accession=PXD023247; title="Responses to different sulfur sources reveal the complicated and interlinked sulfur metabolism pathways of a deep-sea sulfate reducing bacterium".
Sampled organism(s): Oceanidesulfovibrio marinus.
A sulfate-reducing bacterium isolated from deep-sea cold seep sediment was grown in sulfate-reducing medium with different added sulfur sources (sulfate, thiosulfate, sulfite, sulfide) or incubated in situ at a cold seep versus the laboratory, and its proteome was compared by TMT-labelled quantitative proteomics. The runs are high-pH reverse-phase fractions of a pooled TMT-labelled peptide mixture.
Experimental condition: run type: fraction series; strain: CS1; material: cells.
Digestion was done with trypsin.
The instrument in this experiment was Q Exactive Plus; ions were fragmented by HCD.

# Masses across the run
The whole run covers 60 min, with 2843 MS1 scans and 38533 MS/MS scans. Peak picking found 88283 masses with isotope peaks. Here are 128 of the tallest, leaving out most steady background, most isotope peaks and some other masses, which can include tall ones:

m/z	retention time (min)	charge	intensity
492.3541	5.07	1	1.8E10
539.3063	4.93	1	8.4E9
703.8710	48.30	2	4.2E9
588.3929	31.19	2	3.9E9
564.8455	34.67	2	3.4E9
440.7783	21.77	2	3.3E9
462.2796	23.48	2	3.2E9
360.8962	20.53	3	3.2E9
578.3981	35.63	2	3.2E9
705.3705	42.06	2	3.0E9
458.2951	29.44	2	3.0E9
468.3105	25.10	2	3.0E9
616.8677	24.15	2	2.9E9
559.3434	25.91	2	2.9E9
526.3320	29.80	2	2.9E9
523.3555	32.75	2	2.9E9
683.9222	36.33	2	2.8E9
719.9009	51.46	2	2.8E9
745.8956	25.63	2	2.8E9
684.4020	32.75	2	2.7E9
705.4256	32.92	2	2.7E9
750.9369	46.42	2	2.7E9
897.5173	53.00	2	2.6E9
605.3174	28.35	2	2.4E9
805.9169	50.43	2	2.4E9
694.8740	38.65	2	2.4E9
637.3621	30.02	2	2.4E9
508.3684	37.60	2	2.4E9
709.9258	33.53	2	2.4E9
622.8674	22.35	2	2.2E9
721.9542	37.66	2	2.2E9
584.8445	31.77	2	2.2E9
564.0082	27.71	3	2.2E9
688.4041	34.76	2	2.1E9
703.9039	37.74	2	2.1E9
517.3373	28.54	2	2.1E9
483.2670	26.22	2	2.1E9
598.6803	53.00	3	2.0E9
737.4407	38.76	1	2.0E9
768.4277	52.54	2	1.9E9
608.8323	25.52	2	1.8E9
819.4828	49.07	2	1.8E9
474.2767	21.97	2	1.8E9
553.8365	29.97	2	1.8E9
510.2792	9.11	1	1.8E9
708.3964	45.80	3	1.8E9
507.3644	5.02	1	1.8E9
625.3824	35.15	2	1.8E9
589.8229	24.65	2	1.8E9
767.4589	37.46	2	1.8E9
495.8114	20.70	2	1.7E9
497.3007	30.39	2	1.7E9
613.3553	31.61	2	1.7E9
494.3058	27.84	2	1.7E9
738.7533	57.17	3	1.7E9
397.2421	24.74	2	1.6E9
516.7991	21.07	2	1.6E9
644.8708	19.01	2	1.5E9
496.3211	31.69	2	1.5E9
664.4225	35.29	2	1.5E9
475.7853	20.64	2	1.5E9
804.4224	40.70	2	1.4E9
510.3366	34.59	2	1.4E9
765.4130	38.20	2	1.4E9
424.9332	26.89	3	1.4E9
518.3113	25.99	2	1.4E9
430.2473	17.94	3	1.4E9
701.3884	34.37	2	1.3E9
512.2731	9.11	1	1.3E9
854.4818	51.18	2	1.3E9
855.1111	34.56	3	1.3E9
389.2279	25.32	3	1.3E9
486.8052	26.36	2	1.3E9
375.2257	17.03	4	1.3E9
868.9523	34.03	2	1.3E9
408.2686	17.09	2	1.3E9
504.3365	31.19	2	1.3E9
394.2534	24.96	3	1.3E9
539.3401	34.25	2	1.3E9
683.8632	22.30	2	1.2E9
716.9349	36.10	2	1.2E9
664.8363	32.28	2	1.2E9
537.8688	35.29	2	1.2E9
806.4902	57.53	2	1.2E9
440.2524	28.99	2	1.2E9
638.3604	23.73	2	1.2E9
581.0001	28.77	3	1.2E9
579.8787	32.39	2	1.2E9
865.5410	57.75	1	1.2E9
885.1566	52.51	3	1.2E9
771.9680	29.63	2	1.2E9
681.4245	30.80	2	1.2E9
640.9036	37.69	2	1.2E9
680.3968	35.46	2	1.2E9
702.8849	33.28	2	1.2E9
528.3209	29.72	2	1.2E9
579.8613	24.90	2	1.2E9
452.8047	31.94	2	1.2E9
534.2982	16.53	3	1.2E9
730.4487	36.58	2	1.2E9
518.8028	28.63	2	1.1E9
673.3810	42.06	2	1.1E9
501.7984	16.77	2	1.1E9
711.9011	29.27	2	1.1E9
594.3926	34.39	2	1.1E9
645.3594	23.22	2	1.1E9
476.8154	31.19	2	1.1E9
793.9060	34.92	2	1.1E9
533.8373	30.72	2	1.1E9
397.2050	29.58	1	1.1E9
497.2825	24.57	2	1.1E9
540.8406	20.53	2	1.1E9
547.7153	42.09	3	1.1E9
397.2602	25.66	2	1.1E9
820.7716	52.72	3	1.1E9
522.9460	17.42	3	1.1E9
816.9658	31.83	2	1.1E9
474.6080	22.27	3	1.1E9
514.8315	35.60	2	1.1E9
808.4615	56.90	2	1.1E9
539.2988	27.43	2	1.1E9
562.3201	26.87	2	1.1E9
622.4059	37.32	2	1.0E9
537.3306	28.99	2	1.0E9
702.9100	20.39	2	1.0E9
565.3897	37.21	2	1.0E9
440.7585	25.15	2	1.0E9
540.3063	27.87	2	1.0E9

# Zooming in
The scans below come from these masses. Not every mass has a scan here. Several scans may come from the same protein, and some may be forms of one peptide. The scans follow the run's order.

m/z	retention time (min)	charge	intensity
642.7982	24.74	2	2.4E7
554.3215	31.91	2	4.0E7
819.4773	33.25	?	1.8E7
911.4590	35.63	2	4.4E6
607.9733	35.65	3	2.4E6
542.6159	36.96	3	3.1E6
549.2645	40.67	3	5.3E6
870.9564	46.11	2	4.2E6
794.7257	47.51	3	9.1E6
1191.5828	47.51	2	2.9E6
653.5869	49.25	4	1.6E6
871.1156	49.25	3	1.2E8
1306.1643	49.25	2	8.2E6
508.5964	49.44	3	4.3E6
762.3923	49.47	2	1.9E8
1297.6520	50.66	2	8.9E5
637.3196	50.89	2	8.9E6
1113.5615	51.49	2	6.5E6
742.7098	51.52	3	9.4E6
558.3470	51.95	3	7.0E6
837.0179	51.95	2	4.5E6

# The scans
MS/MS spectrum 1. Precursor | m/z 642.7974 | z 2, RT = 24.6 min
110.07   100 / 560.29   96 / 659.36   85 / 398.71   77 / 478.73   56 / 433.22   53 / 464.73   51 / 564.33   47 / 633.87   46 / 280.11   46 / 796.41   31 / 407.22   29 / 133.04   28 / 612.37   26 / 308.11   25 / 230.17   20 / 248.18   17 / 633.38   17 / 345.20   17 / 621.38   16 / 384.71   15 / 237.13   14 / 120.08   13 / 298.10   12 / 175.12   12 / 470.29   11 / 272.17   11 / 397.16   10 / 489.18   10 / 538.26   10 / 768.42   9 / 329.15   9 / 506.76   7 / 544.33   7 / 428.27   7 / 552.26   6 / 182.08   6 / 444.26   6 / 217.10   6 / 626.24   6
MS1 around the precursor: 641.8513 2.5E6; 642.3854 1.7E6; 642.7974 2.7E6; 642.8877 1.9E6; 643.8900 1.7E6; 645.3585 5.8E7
Sequence: [TMT6plex]-NTDVHC[Carbamidomethyl]FY
Confidence: 0.95
Source protein: ATP synthase subunit alpha (atpA, A0A6P1ZNI9)
Identified fragments: imm(H) = 110.07; imm(F) = 120.08; imm(C(cam)) = 133.04; y1+ = 182.08; intact tag = 230.17; int. VH = 237.13; int. C[Carbamidomethyl]F-CO = 280.11; int. HC[Carbamidomethyl] = 298.10; int. C[Carbamidomethyl]F = 308.11; y2+ = 329.15; int. VHC[Carbamidomethyl] = 397.16; b5++ = 398.71; b6++ = 478.73; y3+ = 489.18; b7++ = 552.26; b3+ = 560.29; y4+ = 626.24; b4+ = 659.36; a5+ = 768.42; b5+ = 796.41

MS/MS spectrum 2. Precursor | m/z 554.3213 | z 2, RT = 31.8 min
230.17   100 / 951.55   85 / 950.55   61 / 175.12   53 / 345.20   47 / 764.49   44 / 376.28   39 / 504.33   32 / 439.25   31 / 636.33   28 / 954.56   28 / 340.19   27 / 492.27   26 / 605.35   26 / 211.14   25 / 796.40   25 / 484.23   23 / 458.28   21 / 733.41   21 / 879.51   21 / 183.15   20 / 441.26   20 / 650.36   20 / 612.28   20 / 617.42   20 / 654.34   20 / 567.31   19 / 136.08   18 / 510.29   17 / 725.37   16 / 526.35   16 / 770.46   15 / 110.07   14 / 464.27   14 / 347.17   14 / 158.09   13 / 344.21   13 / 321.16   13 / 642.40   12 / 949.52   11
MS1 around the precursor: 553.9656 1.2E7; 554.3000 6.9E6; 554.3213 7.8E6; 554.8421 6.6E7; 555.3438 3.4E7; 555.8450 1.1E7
Sequence: [TMT6plex]-LDLAQYR
Confidence: 0.98
Source protein: ATP synthase subunit alpha (atpA, A0A6P1ZNI9)
Identified fragments: imm(Y) = 136.08; y1-NH3+ = 158.09; y1+ = 175.12; intact tag = 230.17; y2-NH3+ = 321.16; b2+ = 458.28; b4+ = 642.40; y5+ = 650.36; b5+ = 770.46

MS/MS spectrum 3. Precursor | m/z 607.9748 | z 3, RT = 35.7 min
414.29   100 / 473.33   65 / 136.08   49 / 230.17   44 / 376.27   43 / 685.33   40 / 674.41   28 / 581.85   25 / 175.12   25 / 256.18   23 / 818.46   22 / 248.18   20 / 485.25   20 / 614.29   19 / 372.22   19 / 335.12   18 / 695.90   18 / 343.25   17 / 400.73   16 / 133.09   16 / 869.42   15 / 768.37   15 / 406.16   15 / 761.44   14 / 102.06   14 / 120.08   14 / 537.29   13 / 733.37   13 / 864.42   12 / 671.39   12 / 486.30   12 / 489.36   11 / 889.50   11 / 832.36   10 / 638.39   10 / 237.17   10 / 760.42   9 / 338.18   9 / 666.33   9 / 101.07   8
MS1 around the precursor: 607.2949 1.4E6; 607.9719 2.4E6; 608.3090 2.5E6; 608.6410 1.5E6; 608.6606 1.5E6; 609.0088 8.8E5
Sequence: [TMT6plex]-IAPYSGATM[Oxidation]AEFYR
Confidence: 0.99
Source protein: ATP synthase subunit alpha (atpA, A0A6P1ZNI9)
Identified fragments: imm(E) = 102.06; imm(F) = 120.08; imm(Y) = 136.08; y1+ = 175.12; intact tag = 230.17; y2+ = 338.18; b1+ = 343.25; b2+ = 414.29; y3+ = 485.25; y4+ = 614.29; b4+ = 674.41; y5+ = 685.33; b5+ = 761.44; y6-CH4SO+ = 768.37; b6+ = 818.46; y6+ = 832.36; y7-CH4SO+ = 869.42; b7+ = 889.50

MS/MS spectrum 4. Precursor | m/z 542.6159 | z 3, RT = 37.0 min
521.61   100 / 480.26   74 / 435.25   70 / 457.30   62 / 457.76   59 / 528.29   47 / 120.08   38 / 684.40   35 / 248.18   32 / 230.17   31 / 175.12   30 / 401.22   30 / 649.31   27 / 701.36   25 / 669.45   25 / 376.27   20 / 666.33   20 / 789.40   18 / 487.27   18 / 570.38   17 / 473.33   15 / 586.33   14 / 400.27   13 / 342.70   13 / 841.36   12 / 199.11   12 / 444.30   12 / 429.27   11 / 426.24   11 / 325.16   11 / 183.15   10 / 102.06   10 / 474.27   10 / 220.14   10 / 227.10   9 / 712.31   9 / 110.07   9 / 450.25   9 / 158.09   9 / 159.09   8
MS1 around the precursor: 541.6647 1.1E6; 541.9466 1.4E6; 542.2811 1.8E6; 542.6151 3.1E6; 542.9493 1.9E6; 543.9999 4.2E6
Sequence: [TMT6plex]-GYM[Oxidation]DEVPLEAVR isolated at M+2
Confidence: 0.85
Other contenders: none of these (prob. 0.15)
Source protein: ATP synthase subunit alpha (atpA, A0A6P1ZNI9)
Identified fragments: imm(E) = 102.06; y1-NH3+ = 158.09; y1+ = 175.12; intact tag = 230.17; y6++ = 342.70; b2+ = 450.25; y4+ = 474.27; y6+ = 684.40; b4+ = 712.31; b5+ = 841.36

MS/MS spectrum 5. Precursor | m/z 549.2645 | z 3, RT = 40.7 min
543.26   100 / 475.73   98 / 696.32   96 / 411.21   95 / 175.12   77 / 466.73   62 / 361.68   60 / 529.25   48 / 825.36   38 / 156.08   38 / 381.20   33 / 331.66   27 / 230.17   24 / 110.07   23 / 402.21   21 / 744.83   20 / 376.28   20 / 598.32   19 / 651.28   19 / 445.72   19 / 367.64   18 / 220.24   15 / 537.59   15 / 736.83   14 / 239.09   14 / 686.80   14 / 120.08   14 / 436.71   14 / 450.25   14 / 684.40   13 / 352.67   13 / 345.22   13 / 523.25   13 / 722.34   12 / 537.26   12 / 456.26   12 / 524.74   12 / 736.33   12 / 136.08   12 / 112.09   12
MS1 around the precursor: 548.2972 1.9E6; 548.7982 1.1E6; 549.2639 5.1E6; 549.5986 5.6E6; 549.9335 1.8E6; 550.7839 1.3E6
Sequence: unassigned

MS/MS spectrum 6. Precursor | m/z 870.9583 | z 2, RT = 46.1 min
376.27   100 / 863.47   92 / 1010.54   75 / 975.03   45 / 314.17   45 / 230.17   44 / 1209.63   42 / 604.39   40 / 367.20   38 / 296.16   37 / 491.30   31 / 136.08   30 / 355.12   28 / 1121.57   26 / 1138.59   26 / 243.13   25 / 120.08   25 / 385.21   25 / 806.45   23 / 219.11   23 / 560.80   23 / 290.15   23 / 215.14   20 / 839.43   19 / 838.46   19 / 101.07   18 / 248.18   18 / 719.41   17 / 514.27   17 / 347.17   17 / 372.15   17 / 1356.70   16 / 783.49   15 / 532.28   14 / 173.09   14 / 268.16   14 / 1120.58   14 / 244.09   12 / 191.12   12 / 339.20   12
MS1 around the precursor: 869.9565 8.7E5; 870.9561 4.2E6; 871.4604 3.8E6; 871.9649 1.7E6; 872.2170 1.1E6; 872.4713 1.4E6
Sequence: ELAAFAQFGSDLDK[TMT6plex]
Confidence: 0.99
Source protein: ATP synthase subunit alpha (atpA, A0A6P1ZNI9)
Identified fragments: imm(Q) = 101.07; imm(F) = 120.08; int. AF-CO = 191.12; a2+ = 215.14; int. AF = 219.11; intact tag = 230.17; b2+ = 243.13; int. AAF = 290.15; b3-H2O+ = 296.16; b3+ = 314.17; int. FAQ = 347.17; b4-H2O+ = 367.20; y1+ = 376.27; b4+ = 385.21; y2+ = 491.30; b5-H2O+ = 514.27; b5+ = 532.28; y8-H2O++ = 560.80; y3+ = 604.39; y4+ = 719.41; y5+ = 806.45; y6+ = 863.47; y7+ = 1010.54; y8-H2O+ = 1120.58; y8-NH3+ = 1121.57; y8+ = 1138.59; y9+ = 1209.63; y10+ = 1356.70

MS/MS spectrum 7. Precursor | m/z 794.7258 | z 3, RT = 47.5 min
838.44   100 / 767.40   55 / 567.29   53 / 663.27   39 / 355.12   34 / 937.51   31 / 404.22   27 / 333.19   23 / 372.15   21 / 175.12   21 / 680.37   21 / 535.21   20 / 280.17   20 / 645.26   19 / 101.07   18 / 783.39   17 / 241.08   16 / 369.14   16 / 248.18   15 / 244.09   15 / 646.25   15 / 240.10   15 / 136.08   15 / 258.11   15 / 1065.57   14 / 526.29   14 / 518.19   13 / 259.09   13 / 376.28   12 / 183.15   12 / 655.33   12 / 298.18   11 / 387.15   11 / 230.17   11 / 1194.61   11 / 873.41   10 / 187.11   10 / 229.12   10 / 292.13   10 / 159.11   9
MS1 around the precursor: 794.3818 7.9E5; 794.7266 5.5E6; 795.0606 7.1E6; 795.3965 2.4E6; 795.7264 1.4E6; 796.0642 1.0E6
Sequence: QDQYQPLSVEEQVASLYAGTR
Confidence: 0.99
Source protein: ATP synthase subunit alpha (atpA, A0A6P1ZNI9)
Identified fragments: a1+ = 101.07; imm(Y) = 136.08; int. SV-CO = 159.11; y1+ = 175.12; int. SV = 187.11; int. VE = 229.12; int. EQ-H2O = 240.10; int. EE-H2O = 241.08; b2+ = 244.09; int. EQ = 258.11; int. EE = 259.09; int. PLS-H2O = 280.17; int. QY = 292.13; int. PLS = 298.18; y3+ = 333.19; b3-NH3+ = 355.12; int. EEQ-H2O = 369.14; b3+ = 372.15; int. EEQ = 387.15; y4+ = 404.22; b4-NH3+ = 518.19; int. PLSVE = 526.29; b4+ = 535.21; y5+ = 567.29; b5-H2O+ = 645.26; b5-NH3+ = 646.25; int. PLSVEE = 655.33; b5+ = 663.27; y6+ = 680.37; y7+ = 767.40; y8+ = 838.44; b7+ = 873.41; y9+ = 937.51; y10+ = 1065.57; y11+ = 1194.61

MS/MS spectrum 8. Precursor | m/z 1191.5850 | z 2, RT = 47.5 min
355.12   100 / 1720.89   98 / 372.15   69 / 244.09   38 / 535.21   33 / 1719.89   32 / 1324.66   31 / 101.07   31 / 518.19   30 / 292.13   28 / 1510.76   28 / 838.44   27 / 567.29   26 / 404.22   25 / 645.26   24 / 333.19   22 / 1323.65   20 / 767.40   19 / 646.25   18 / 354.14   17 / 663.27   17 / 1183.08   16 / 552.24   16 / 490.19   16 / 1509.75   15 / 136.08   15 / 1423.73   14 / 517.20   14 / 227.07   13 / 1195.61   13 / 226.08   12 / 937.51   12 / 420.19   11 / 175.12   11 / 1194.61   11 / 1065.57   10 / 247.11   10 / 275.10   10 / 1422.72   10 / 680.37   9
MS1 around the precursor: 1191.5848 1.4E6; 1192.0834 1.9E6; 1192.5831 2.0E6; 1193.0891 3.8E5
Same neutral mass as scan 7, at another charge and at about the same time. Recurring here: that scan's y4+, y5+, y6+, y7+, y8+, y9+, y10+ and y11+.
Sequence: QDQYQPLSVEEQVASLYAGTR
Confidence: 0.99
Source protein: ATP synthase subunit alpha (atpA, A0A6P1ZNI9)
Identified fragments: a1+ = 101.07; imm(Y) = 136.08; y1+ = 175.12; b2-H2O+ = 226.08; b2-NH3+ = 227.07; b2+ = 244.09; int. QY = 292.13; y3+ = 333.19; b3-H2O+ = 354.14; b3-NH3+ = 355.12; b3+ = 372.15; y4+ = 404.22; int. QYQ = 420.19; b4-H2O+ = 517.20; b4-NH3+ = 518.19; b4+ = 535.21; y5+ = 567.29; b5-H2O+ = 645.26; b5-NH3+ = 646.25; b5+ = 663.27; y6+ = 680.37; y7+ = 767.40; y8+ = 838.44; y9+ = 937.51; y10+ = 1065.57; p-NH3++ = 1183.08; y11+ = 1194.61; y11+ M+1 = 1195.61; y12+ = 1323.65; y12+ M+1 = 1324.66; y13+ = 1422.72; y13+ M+1 = 1423.73; y14+ = 1509.75; y16+ = 1719.89

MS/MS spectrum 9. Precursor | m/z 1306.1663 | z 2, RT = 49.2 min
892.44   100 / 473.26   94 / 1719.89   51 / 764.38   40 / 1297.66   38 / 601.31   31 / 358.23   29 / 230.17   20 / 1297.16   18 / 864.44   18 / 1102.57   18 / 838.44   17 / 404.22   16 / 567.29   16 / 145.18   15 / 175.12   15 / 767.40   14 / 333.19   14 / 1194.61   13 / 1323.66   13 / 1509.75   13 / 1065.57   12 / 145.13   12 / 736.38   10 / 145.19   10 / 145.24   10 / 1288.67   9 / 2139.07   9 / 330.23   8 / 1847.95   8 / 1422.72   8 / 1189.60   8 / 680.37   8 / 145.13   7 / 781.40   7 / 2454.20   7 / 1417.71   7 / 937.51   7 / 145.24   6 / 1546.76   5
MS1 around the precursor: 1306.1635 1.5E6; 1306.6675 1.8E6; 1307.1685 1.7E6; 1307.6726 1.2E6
Against scan 7, the neutral mass is about 229.16 Da heavier. The peaks in common include scan 7's y4+, y5+, y6+, y7+, y8+, y9+, y10+ and y11+. Moved by the same mass: that scan's b2+ to 473.26, b3+ to 601.31, b4+ to 764.38, b5+ to 892.44, b7+ to 1102.57.
Sequence: [TMT6plex]-QDQYQPLSVEEQVASLYAGTR
Confidence: 0.99
Source protein: ATP synthase subunit alpha (atpA, A0A6P1ZNI9)
Identified fragments: y1+ = 175.12; intact tag = 230.17; a1+ = 330.23; y3+ = 333.19; b1+ = 358.23; y4+ = 404.22; b2+ = 473.26; y5+ = 567.29; b3+ = 601.31; y6+ = 680.37; a4+ = 736.38; b4+ = 764.38; y7+ = 767.40; y8+ = 838.44; a5+ = 864.44; b5+ = 892.44; y9+ = 937.51; y10+ = 1065.57; b7+ = 1102.57; b8+ = 1189.60; y11+ = 1194.61; b9+ = 1288.67; p-H2O++ = 1297.16; p-NH3++ = 1297.66; y12+ = 1323.66; b10+ = 1417.71; y13+ = 1422.72; y14+ = 1509.75; b11+ = 1546.76; y16+ = 1719.89; y17+ = 1847.95; y19+ = 2139.07

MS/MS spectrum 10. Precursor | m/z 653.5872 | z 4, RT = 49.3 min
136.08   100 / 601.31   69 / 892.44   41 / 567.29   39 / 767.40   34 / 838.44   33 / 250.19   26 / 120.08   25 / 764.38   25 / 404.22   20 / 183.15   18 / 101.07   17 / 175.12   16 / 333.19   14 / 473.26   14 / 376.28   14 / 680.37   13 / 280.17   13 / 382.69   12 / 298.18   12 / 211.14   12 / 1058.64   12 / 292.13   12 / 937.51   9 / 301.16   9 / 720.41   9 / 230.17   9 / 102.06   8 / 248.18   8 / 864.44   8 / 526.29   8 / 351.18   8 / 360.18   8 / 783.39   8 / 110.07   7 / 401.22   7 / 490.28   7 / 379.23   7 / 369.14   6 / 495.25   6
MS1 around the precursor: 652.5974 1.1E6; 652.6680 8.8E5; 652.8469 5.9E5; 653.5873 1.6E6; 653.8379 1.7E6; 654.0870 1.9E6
The same neutral mass as scan 9, at another charge and at about the same time. The peaks in common include scan 9's y1+, y3+, y4+, y5+, y6+, y7+, y8+ and y9+.
Sequence: [TMT6plex]-QDQYQPLSVEEQVASLYAGTR
Confidence: 0.99
Source protein: ATP synthase subunit alpha (atpA, A0A6P1ZNI9)
Identified fragments: imm(Q) = 101.07; imm(E) = 102.06; imm(Y) = 136.08; y1+ = 175.12; int. PL-CO = 183.15; int. PL = 211.14; intact tag = 230.17; int. PLS-H2O = 280.17; int. QY = 292.13; int. PLS = 298.18; y3+ = 333.19; y4+ = 404.22; b2+ = 473.26; int. PLSVE = 526.29; y5+ = 567.29; b3+ = 601.31; y6+ = 680.37; b4+ = 764.38; y7+ = 767.40; y8+ = 838.44; a5+ = 864.44; b5+ = 892.44; y9+ = 937.51

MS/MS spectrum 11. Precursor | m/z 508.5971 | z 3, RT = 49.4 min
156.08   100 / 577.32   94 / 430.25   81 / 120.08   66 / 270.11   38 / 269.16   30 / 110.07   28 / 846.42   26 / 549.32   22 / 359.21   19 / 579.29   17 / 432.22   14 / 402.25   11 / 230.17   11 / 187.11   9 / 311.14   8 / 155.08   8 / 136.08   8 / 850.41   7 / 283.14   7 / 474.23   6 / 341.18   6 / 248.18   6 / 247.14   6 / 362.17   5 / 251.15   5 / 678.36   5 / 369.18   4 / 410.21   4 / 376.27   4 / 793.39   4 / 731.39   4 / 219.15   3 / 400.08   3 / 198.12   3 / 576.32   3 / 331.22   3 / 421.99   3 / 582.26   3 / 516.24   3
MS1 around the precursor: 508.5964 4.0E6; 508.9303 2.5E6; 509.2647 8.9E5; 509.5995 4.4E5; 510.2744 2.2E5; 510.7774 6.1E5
Sequence: [TMT6plex]-EAFPGDVFYLH
Confidence: 0.99
Source protein: ATP synthase subunit alpha (atpA, A0A6P1ZNI9)
Identified fragments: imm(H) = 110.07; imm(F) = 120.08; imm(Y) = 136.08; int. PG = 155.08; y1+ = 156.08; int. VF-CO = 219.15; intact tag = 230.17; int. VF = 247.14; y2-H2O+ = 251.15; y2+ = 269.16; int. PGD = 270.11; int. FY-CO = 283.14; int. FY = 311.14; a1+ = 331.22; b1+ = 359.21; int. DVF = 362.17; int. PGDV = 369.18; a2+ = 402.25; int. VFY = 410.21; b2+ = 430.25; y3+ = 432.22; y8++ = 474.23; int. PGDVF = 516.24; a3+ = 549.32; b3+ = 577.32; y4+ = 579.29; y5+ = 678.36; b5+ = 731.39; y6+ = 793.39; b6+ = 846.42; y7+ = 850.41

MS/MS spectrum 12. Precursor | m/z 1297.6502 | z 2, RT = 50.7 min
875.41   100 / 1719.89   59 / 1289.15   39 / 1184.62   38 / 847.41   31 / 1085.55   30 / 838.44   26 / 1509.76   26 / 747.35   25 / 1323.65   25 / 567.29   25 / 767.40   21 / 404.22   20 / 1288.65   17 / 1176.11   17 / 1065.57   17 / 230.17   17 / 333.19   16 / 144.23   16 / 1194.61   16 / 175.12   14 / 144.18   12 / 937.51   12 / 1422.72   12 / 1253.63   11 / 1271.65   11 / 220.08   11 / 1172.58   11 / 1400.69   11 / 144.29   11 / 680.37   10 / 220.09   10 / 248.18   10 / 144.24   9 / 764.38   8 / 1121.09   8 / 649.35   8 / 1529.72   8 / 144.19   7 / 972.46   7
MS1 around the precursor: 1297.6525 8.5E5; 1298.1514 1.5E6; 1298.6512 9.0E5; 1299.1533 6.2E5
Sequence: [TMT6plex]-QDQYQ[Ammonia-loss]PLSVEEQVASLYAGTR
Confidence: 0.35
Other contenders: [TMT6plex]-Q[Ammonia-loss]DQYQPLSVEEQVASLYAGTR (prob. 0.20); [TMT6plex]-QDQ[Ammonia-loss]YQPLSVEEQVASLYAGTR (prob. 0.20); none of these (prob. 0.25)
Same sequence; the site is what is uncertain.
Source protein: ATP synthase subunit alpha (atpA, A0A6P1ZNI9), if the peptide is right
Identified fragments (first sequence): y1+ = 175.12; intact tag = 230.17; y3+ = 333.19; y4+ = 404.22; y5+ = 567.29; y6+ = 680.37; b4-NH3+ = 747.35; b4+ = 764.38; y7+ = 767.40; y8+ = 838.44; a5+ = 847.41; b5+ = 875.41; y9+ = 937.51; b6+ = 972.46; y10+ = 1065.57; b7+ = 1085.55; b8+ = 1172.58; y11+ = 1194.61; b9-H2O+ = 1253.63; b9+ = 1271.65; p-H2O++ = 1288.65; p-NH3++ = 1289.15; y12+ = 1323.65; b10+ = 1400.69; y13+ = 1422.72; y14+ = 1509.76; b11+ = 1529.72; y16+ = 1719.89

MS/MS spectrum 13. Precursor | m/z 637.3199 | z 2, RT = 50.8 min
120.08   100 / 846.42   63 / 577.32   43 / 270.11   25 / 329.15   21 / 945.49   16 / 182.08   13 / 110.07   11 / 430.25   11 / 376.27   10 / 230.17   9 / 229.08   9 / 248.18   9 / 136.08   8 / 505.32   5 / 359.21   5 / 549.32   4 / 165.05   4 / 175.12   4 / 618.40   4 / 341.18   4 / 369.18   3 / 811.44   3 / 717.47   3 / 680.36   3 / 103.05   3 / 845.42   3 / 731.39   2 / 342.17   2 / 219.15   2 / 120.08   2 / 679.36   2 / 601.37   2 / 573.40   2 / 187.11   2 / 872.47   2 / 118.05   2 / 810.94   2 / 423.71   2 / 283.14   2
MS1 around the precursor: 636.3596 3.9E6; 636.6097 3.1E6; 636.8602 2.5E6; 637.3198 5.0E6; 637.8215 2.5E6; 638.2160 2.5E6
Against scan 11, this peptide measures about 250.14 Da lighter. Recurring here: that scan's b1+, b2+, b3+, b5+ and b6+. Shifted by that mass: that scan's y3+ to 182.08 (y1+ here), y4+ to 329.15 (y2+ here).
Sequence: [TMT6plex]-EAFPGDVFY
Confidence: 0.99
Source protein: ATP synthase subunit alpha (atpA, A0A6P1ZNI9)
Identified fragments: imm(F) = 120.08; imm(Y) = 136.08; y1+ = 182.08; intact tag = 230.17; int. PGD = 270.11; y2+ = 329.15; b1+ = 359.21; int. PGDV = 369.18; b2+ = 430.25; a3+ = 549.32; b3+ = 577.32; b5+ = 731.39; b6+ = 846.42; b7+ = 945.49

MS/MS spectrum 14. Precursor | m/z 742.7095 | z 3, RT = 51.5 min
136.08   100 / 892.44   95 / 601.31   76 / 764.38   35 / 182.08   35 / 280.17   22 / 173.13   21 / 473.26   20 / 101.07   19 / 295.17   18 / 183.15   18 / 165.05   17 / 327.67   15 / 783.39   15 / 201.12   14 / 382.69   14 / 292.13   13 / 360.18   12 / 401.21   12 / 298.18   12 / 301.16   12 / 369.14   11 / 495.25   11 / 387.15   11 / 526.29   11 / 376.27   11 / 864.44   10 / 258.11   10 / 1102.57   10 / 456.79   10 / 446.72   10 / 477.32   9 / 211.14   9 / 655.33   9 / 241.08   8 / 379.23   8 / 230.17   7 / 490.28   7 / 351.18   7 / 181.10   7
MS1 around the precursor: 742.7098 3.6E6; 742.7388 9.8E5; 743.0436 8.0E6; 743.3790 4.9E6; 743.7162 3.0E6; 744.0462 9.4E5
Against scan 9, this peptide measures about 385.21 Da lighter. The peaks in common include that scan's b2+, b3+, b4+, b5+ and b7+. Shifted by that mass: that scan's y5+ to 182.08 (y1+ here), y6+ to 295.17 (y2+ here).
Sequence: [TMT6plex]-QDQYQPLSVEEQVASLY
Confidence: 0.90
Source protein: ATP synthase subunit alpha (atpA, A0A6P1ZNI9)
Identified fragments: imm(Q) = 101.07; imm(Y) = 136.08; int. LS-CO = 173.13; y1+ = 182.08; int. PL-CO = 183.15; int. LS = 201.12; int. PL = 211.14; intact tag = 230.17; int. EQ = 258.11; int. PLS-H2O = 280.17; int. QY = 292.13; y2+ = 295.17; int. PLS = 298.18; int. EEQ-H2O = 369.14; int. EEQ = 387.15; b2+ = 473.26; int. PLSVE = 526.29; b3+ = 601.31; int. PLSVEE = 655.33; b4+ = 764.38; a5+ = 864.44; b5+ = 892.44; b7+ = 1102.57

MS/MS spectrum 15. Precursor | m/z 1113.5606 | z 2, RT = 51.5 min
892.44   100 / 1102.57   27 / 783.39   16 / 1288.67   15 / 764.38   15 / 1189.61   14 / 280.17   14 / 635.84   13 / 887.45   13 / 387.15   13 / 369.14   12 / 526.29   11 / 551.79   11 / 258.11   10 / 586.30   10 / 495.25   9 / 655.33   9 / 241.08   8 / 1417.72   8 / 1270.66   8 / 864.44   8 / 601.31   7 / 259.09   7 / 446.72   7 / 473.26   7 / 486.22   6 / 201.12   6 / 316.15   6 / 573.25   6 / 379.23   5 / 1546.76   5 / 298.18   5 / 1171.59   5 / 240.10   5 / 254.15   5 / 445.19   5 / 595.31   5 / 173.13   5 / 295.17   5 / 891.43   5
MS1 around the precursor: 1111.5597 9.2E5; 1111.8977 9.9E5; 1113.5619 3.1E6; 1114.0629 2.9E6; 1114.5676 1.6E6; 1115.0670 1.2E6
Same neutral mass as scan 14, in a different charge state and at about the same time. The peaks in common include that scan's b2+, b3+, b4+, b5+, b7+ and y2+.
Sequence: [TMT6plex]-QDQYQPLSVEEQVASLY
Confidence: 0.99
Source protein: ATP synthase subunit alpha (atpA, A0A6P1ZNI9)
Identified fragments: int. LS-CO = 173.13; int. LS = 201.12; int. EQ-H2O = 240.10; int. EE-H2O = 241.08; int. EQ = 258.11; int. EE = 259.09; int. PLS-H2O = 280.17; y2+ = 295.17; int. PLS = 298.18; int. SVE = 316.15; int. EEQ-H2O = 369.14; int. EEQ = 387.15; int. SVEE = 445.19; b2+ = 473.26; int. VEEQ = 486.22; int. PLSVE = 526.29; b3+ = 601.31; int. PLSVEE = 655.33; b4+ = 764.38; a5+ = 864.44; b5+ = 892.44; b7+ = 1102.57; b8-H2O+ = 1171.59; b8+ = 1189.61; b9-H2O+ = 1270.66; b9+ = 1288.67; b10+ = 1417.72; b11+ = 1546.76

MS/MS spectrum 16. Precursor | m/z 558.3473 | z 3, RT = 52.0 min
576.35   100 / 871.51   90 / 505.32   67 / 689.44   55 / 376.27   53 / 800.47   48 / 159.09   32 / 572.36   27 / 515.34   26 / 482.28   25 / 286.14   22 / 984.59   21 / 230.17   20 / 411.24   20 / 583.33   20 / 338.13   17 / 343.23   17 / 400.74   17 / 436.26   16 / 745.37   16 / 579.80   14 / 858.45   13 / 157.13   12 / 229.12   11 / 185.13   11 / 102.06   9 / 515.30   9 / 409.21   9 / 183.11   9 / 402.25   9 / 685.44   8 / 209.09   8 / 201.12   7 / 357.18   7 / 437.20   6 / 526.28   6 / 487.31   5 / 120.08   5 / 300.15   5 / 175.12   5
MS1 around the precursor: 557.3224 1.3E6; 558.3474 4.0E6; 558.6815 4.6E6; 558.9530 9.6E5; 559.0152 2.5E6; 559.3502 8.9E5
Sequence: [TMT6plex]-TAIGLDAILAQ[Deamidated]K[TMT6plex]
Confidence: 0.99
Source protein: ATP synthase subunit alpha (atpA, A0A6P1ZNI9)
Identified fragments: int. AI-CO = 157.13; int. AI = 185.13; int. LD-CO = 201.12; int. LD = 229.12; intact tag = 230.17; int. GLD = 286.14; int. LDA = 300.15; int. GLDA = 357.18; y1+ = 376.27; b2+ = 402.25; y2-H2O+ = 487.31; y2+ = 505.32; b3+ = 515.34; b4+ = 572.36; y3+ = 576.35; b5+ = 685.44; y4+ = 689.44; b6+ = 800.47; b7+ = 871.51; b8+ = 984.59

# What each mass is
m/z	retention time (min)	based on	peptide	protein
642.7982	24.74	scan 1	[TMT6plex]-NTDVHC[Carbamidomethyl]FY	atpA
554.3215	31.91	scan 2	[TMT6plex]-LDLAQYR	atpA
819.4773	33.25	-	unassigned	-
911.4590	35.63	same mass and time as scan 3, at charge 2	[TMT6plex]-IAPYSGATM[Oxidation]AEFYR	atpA
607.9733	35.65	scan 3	[TMT6plex]-IAPYSGATM[Oxidation]AEFYR	atpA
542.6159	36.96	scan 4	[TMT6plex]-GYM[Oxidation]DEVPLEAVR isolated at M+2	atpA
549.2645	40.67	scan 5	unassigned	-
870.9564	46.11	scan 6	ELAAFAQFGSDLDK[TMT6plex]	atpA
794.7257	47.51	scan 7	QDQYQPLSVEEQVASLYAGTR	atpA
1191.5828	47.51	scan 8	QDQYQPLSVEEQVASLYAGTR	atpA
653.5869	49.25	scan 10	[TMT6plex]-QDQYQPLSVEEQVASLYAGTR	atpA
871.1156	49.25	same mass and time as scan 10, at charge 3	[TMT6plex]-QDQYQPLSVEEQVASLYAGTR	atpA
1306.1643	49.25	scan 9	[TMT6plex]-QDQYQPLSVEEQVASLYAGTR	atpA
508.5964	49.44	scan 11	[TMT6plex]-EAFPGDVFYLH	atpA
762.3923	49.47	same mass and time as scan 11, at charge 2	[TMT6plex]-EAFPGDVFYLH	atpA
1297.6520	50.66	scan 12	[TMT6plex]-QDQYQ[Ammonia-loss]PLSVEEQVASLYAGTR (only a guess)	atpA, if the peptide is right
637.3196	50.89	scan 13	[TMT6plex]-EAFPGDVFY	atpA
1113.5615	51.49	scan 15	[TMT6plex]-QDQYQPLSVEEQVASLY	atpA
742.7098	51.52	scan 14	[TMT6plex]-QDQYQPLSVEEQVASLY	atpA
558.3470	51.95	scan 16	[TMT6plex]-TAIGLDAILAQ[Deamidated]K[TMT6plex]	atpA
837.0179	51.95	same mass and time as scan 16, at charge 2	[TMT6plex]-TAIGLDAILAQ[Deamidated]K[TMT6plex]	atpA

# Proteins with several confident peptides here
- Scans 1, 2, 3, 4, 6, 7, 8, 9, 10, 11, 13, 14, 15 and 16: 10 peptides of ATP synthase subunit alpha (atpA, A0A6P1ZNI9). These scans cover residues 176-195, 237-250, 284-294, 384-404 and 422-454 of its 502 residues. Scan 12 may belong here too.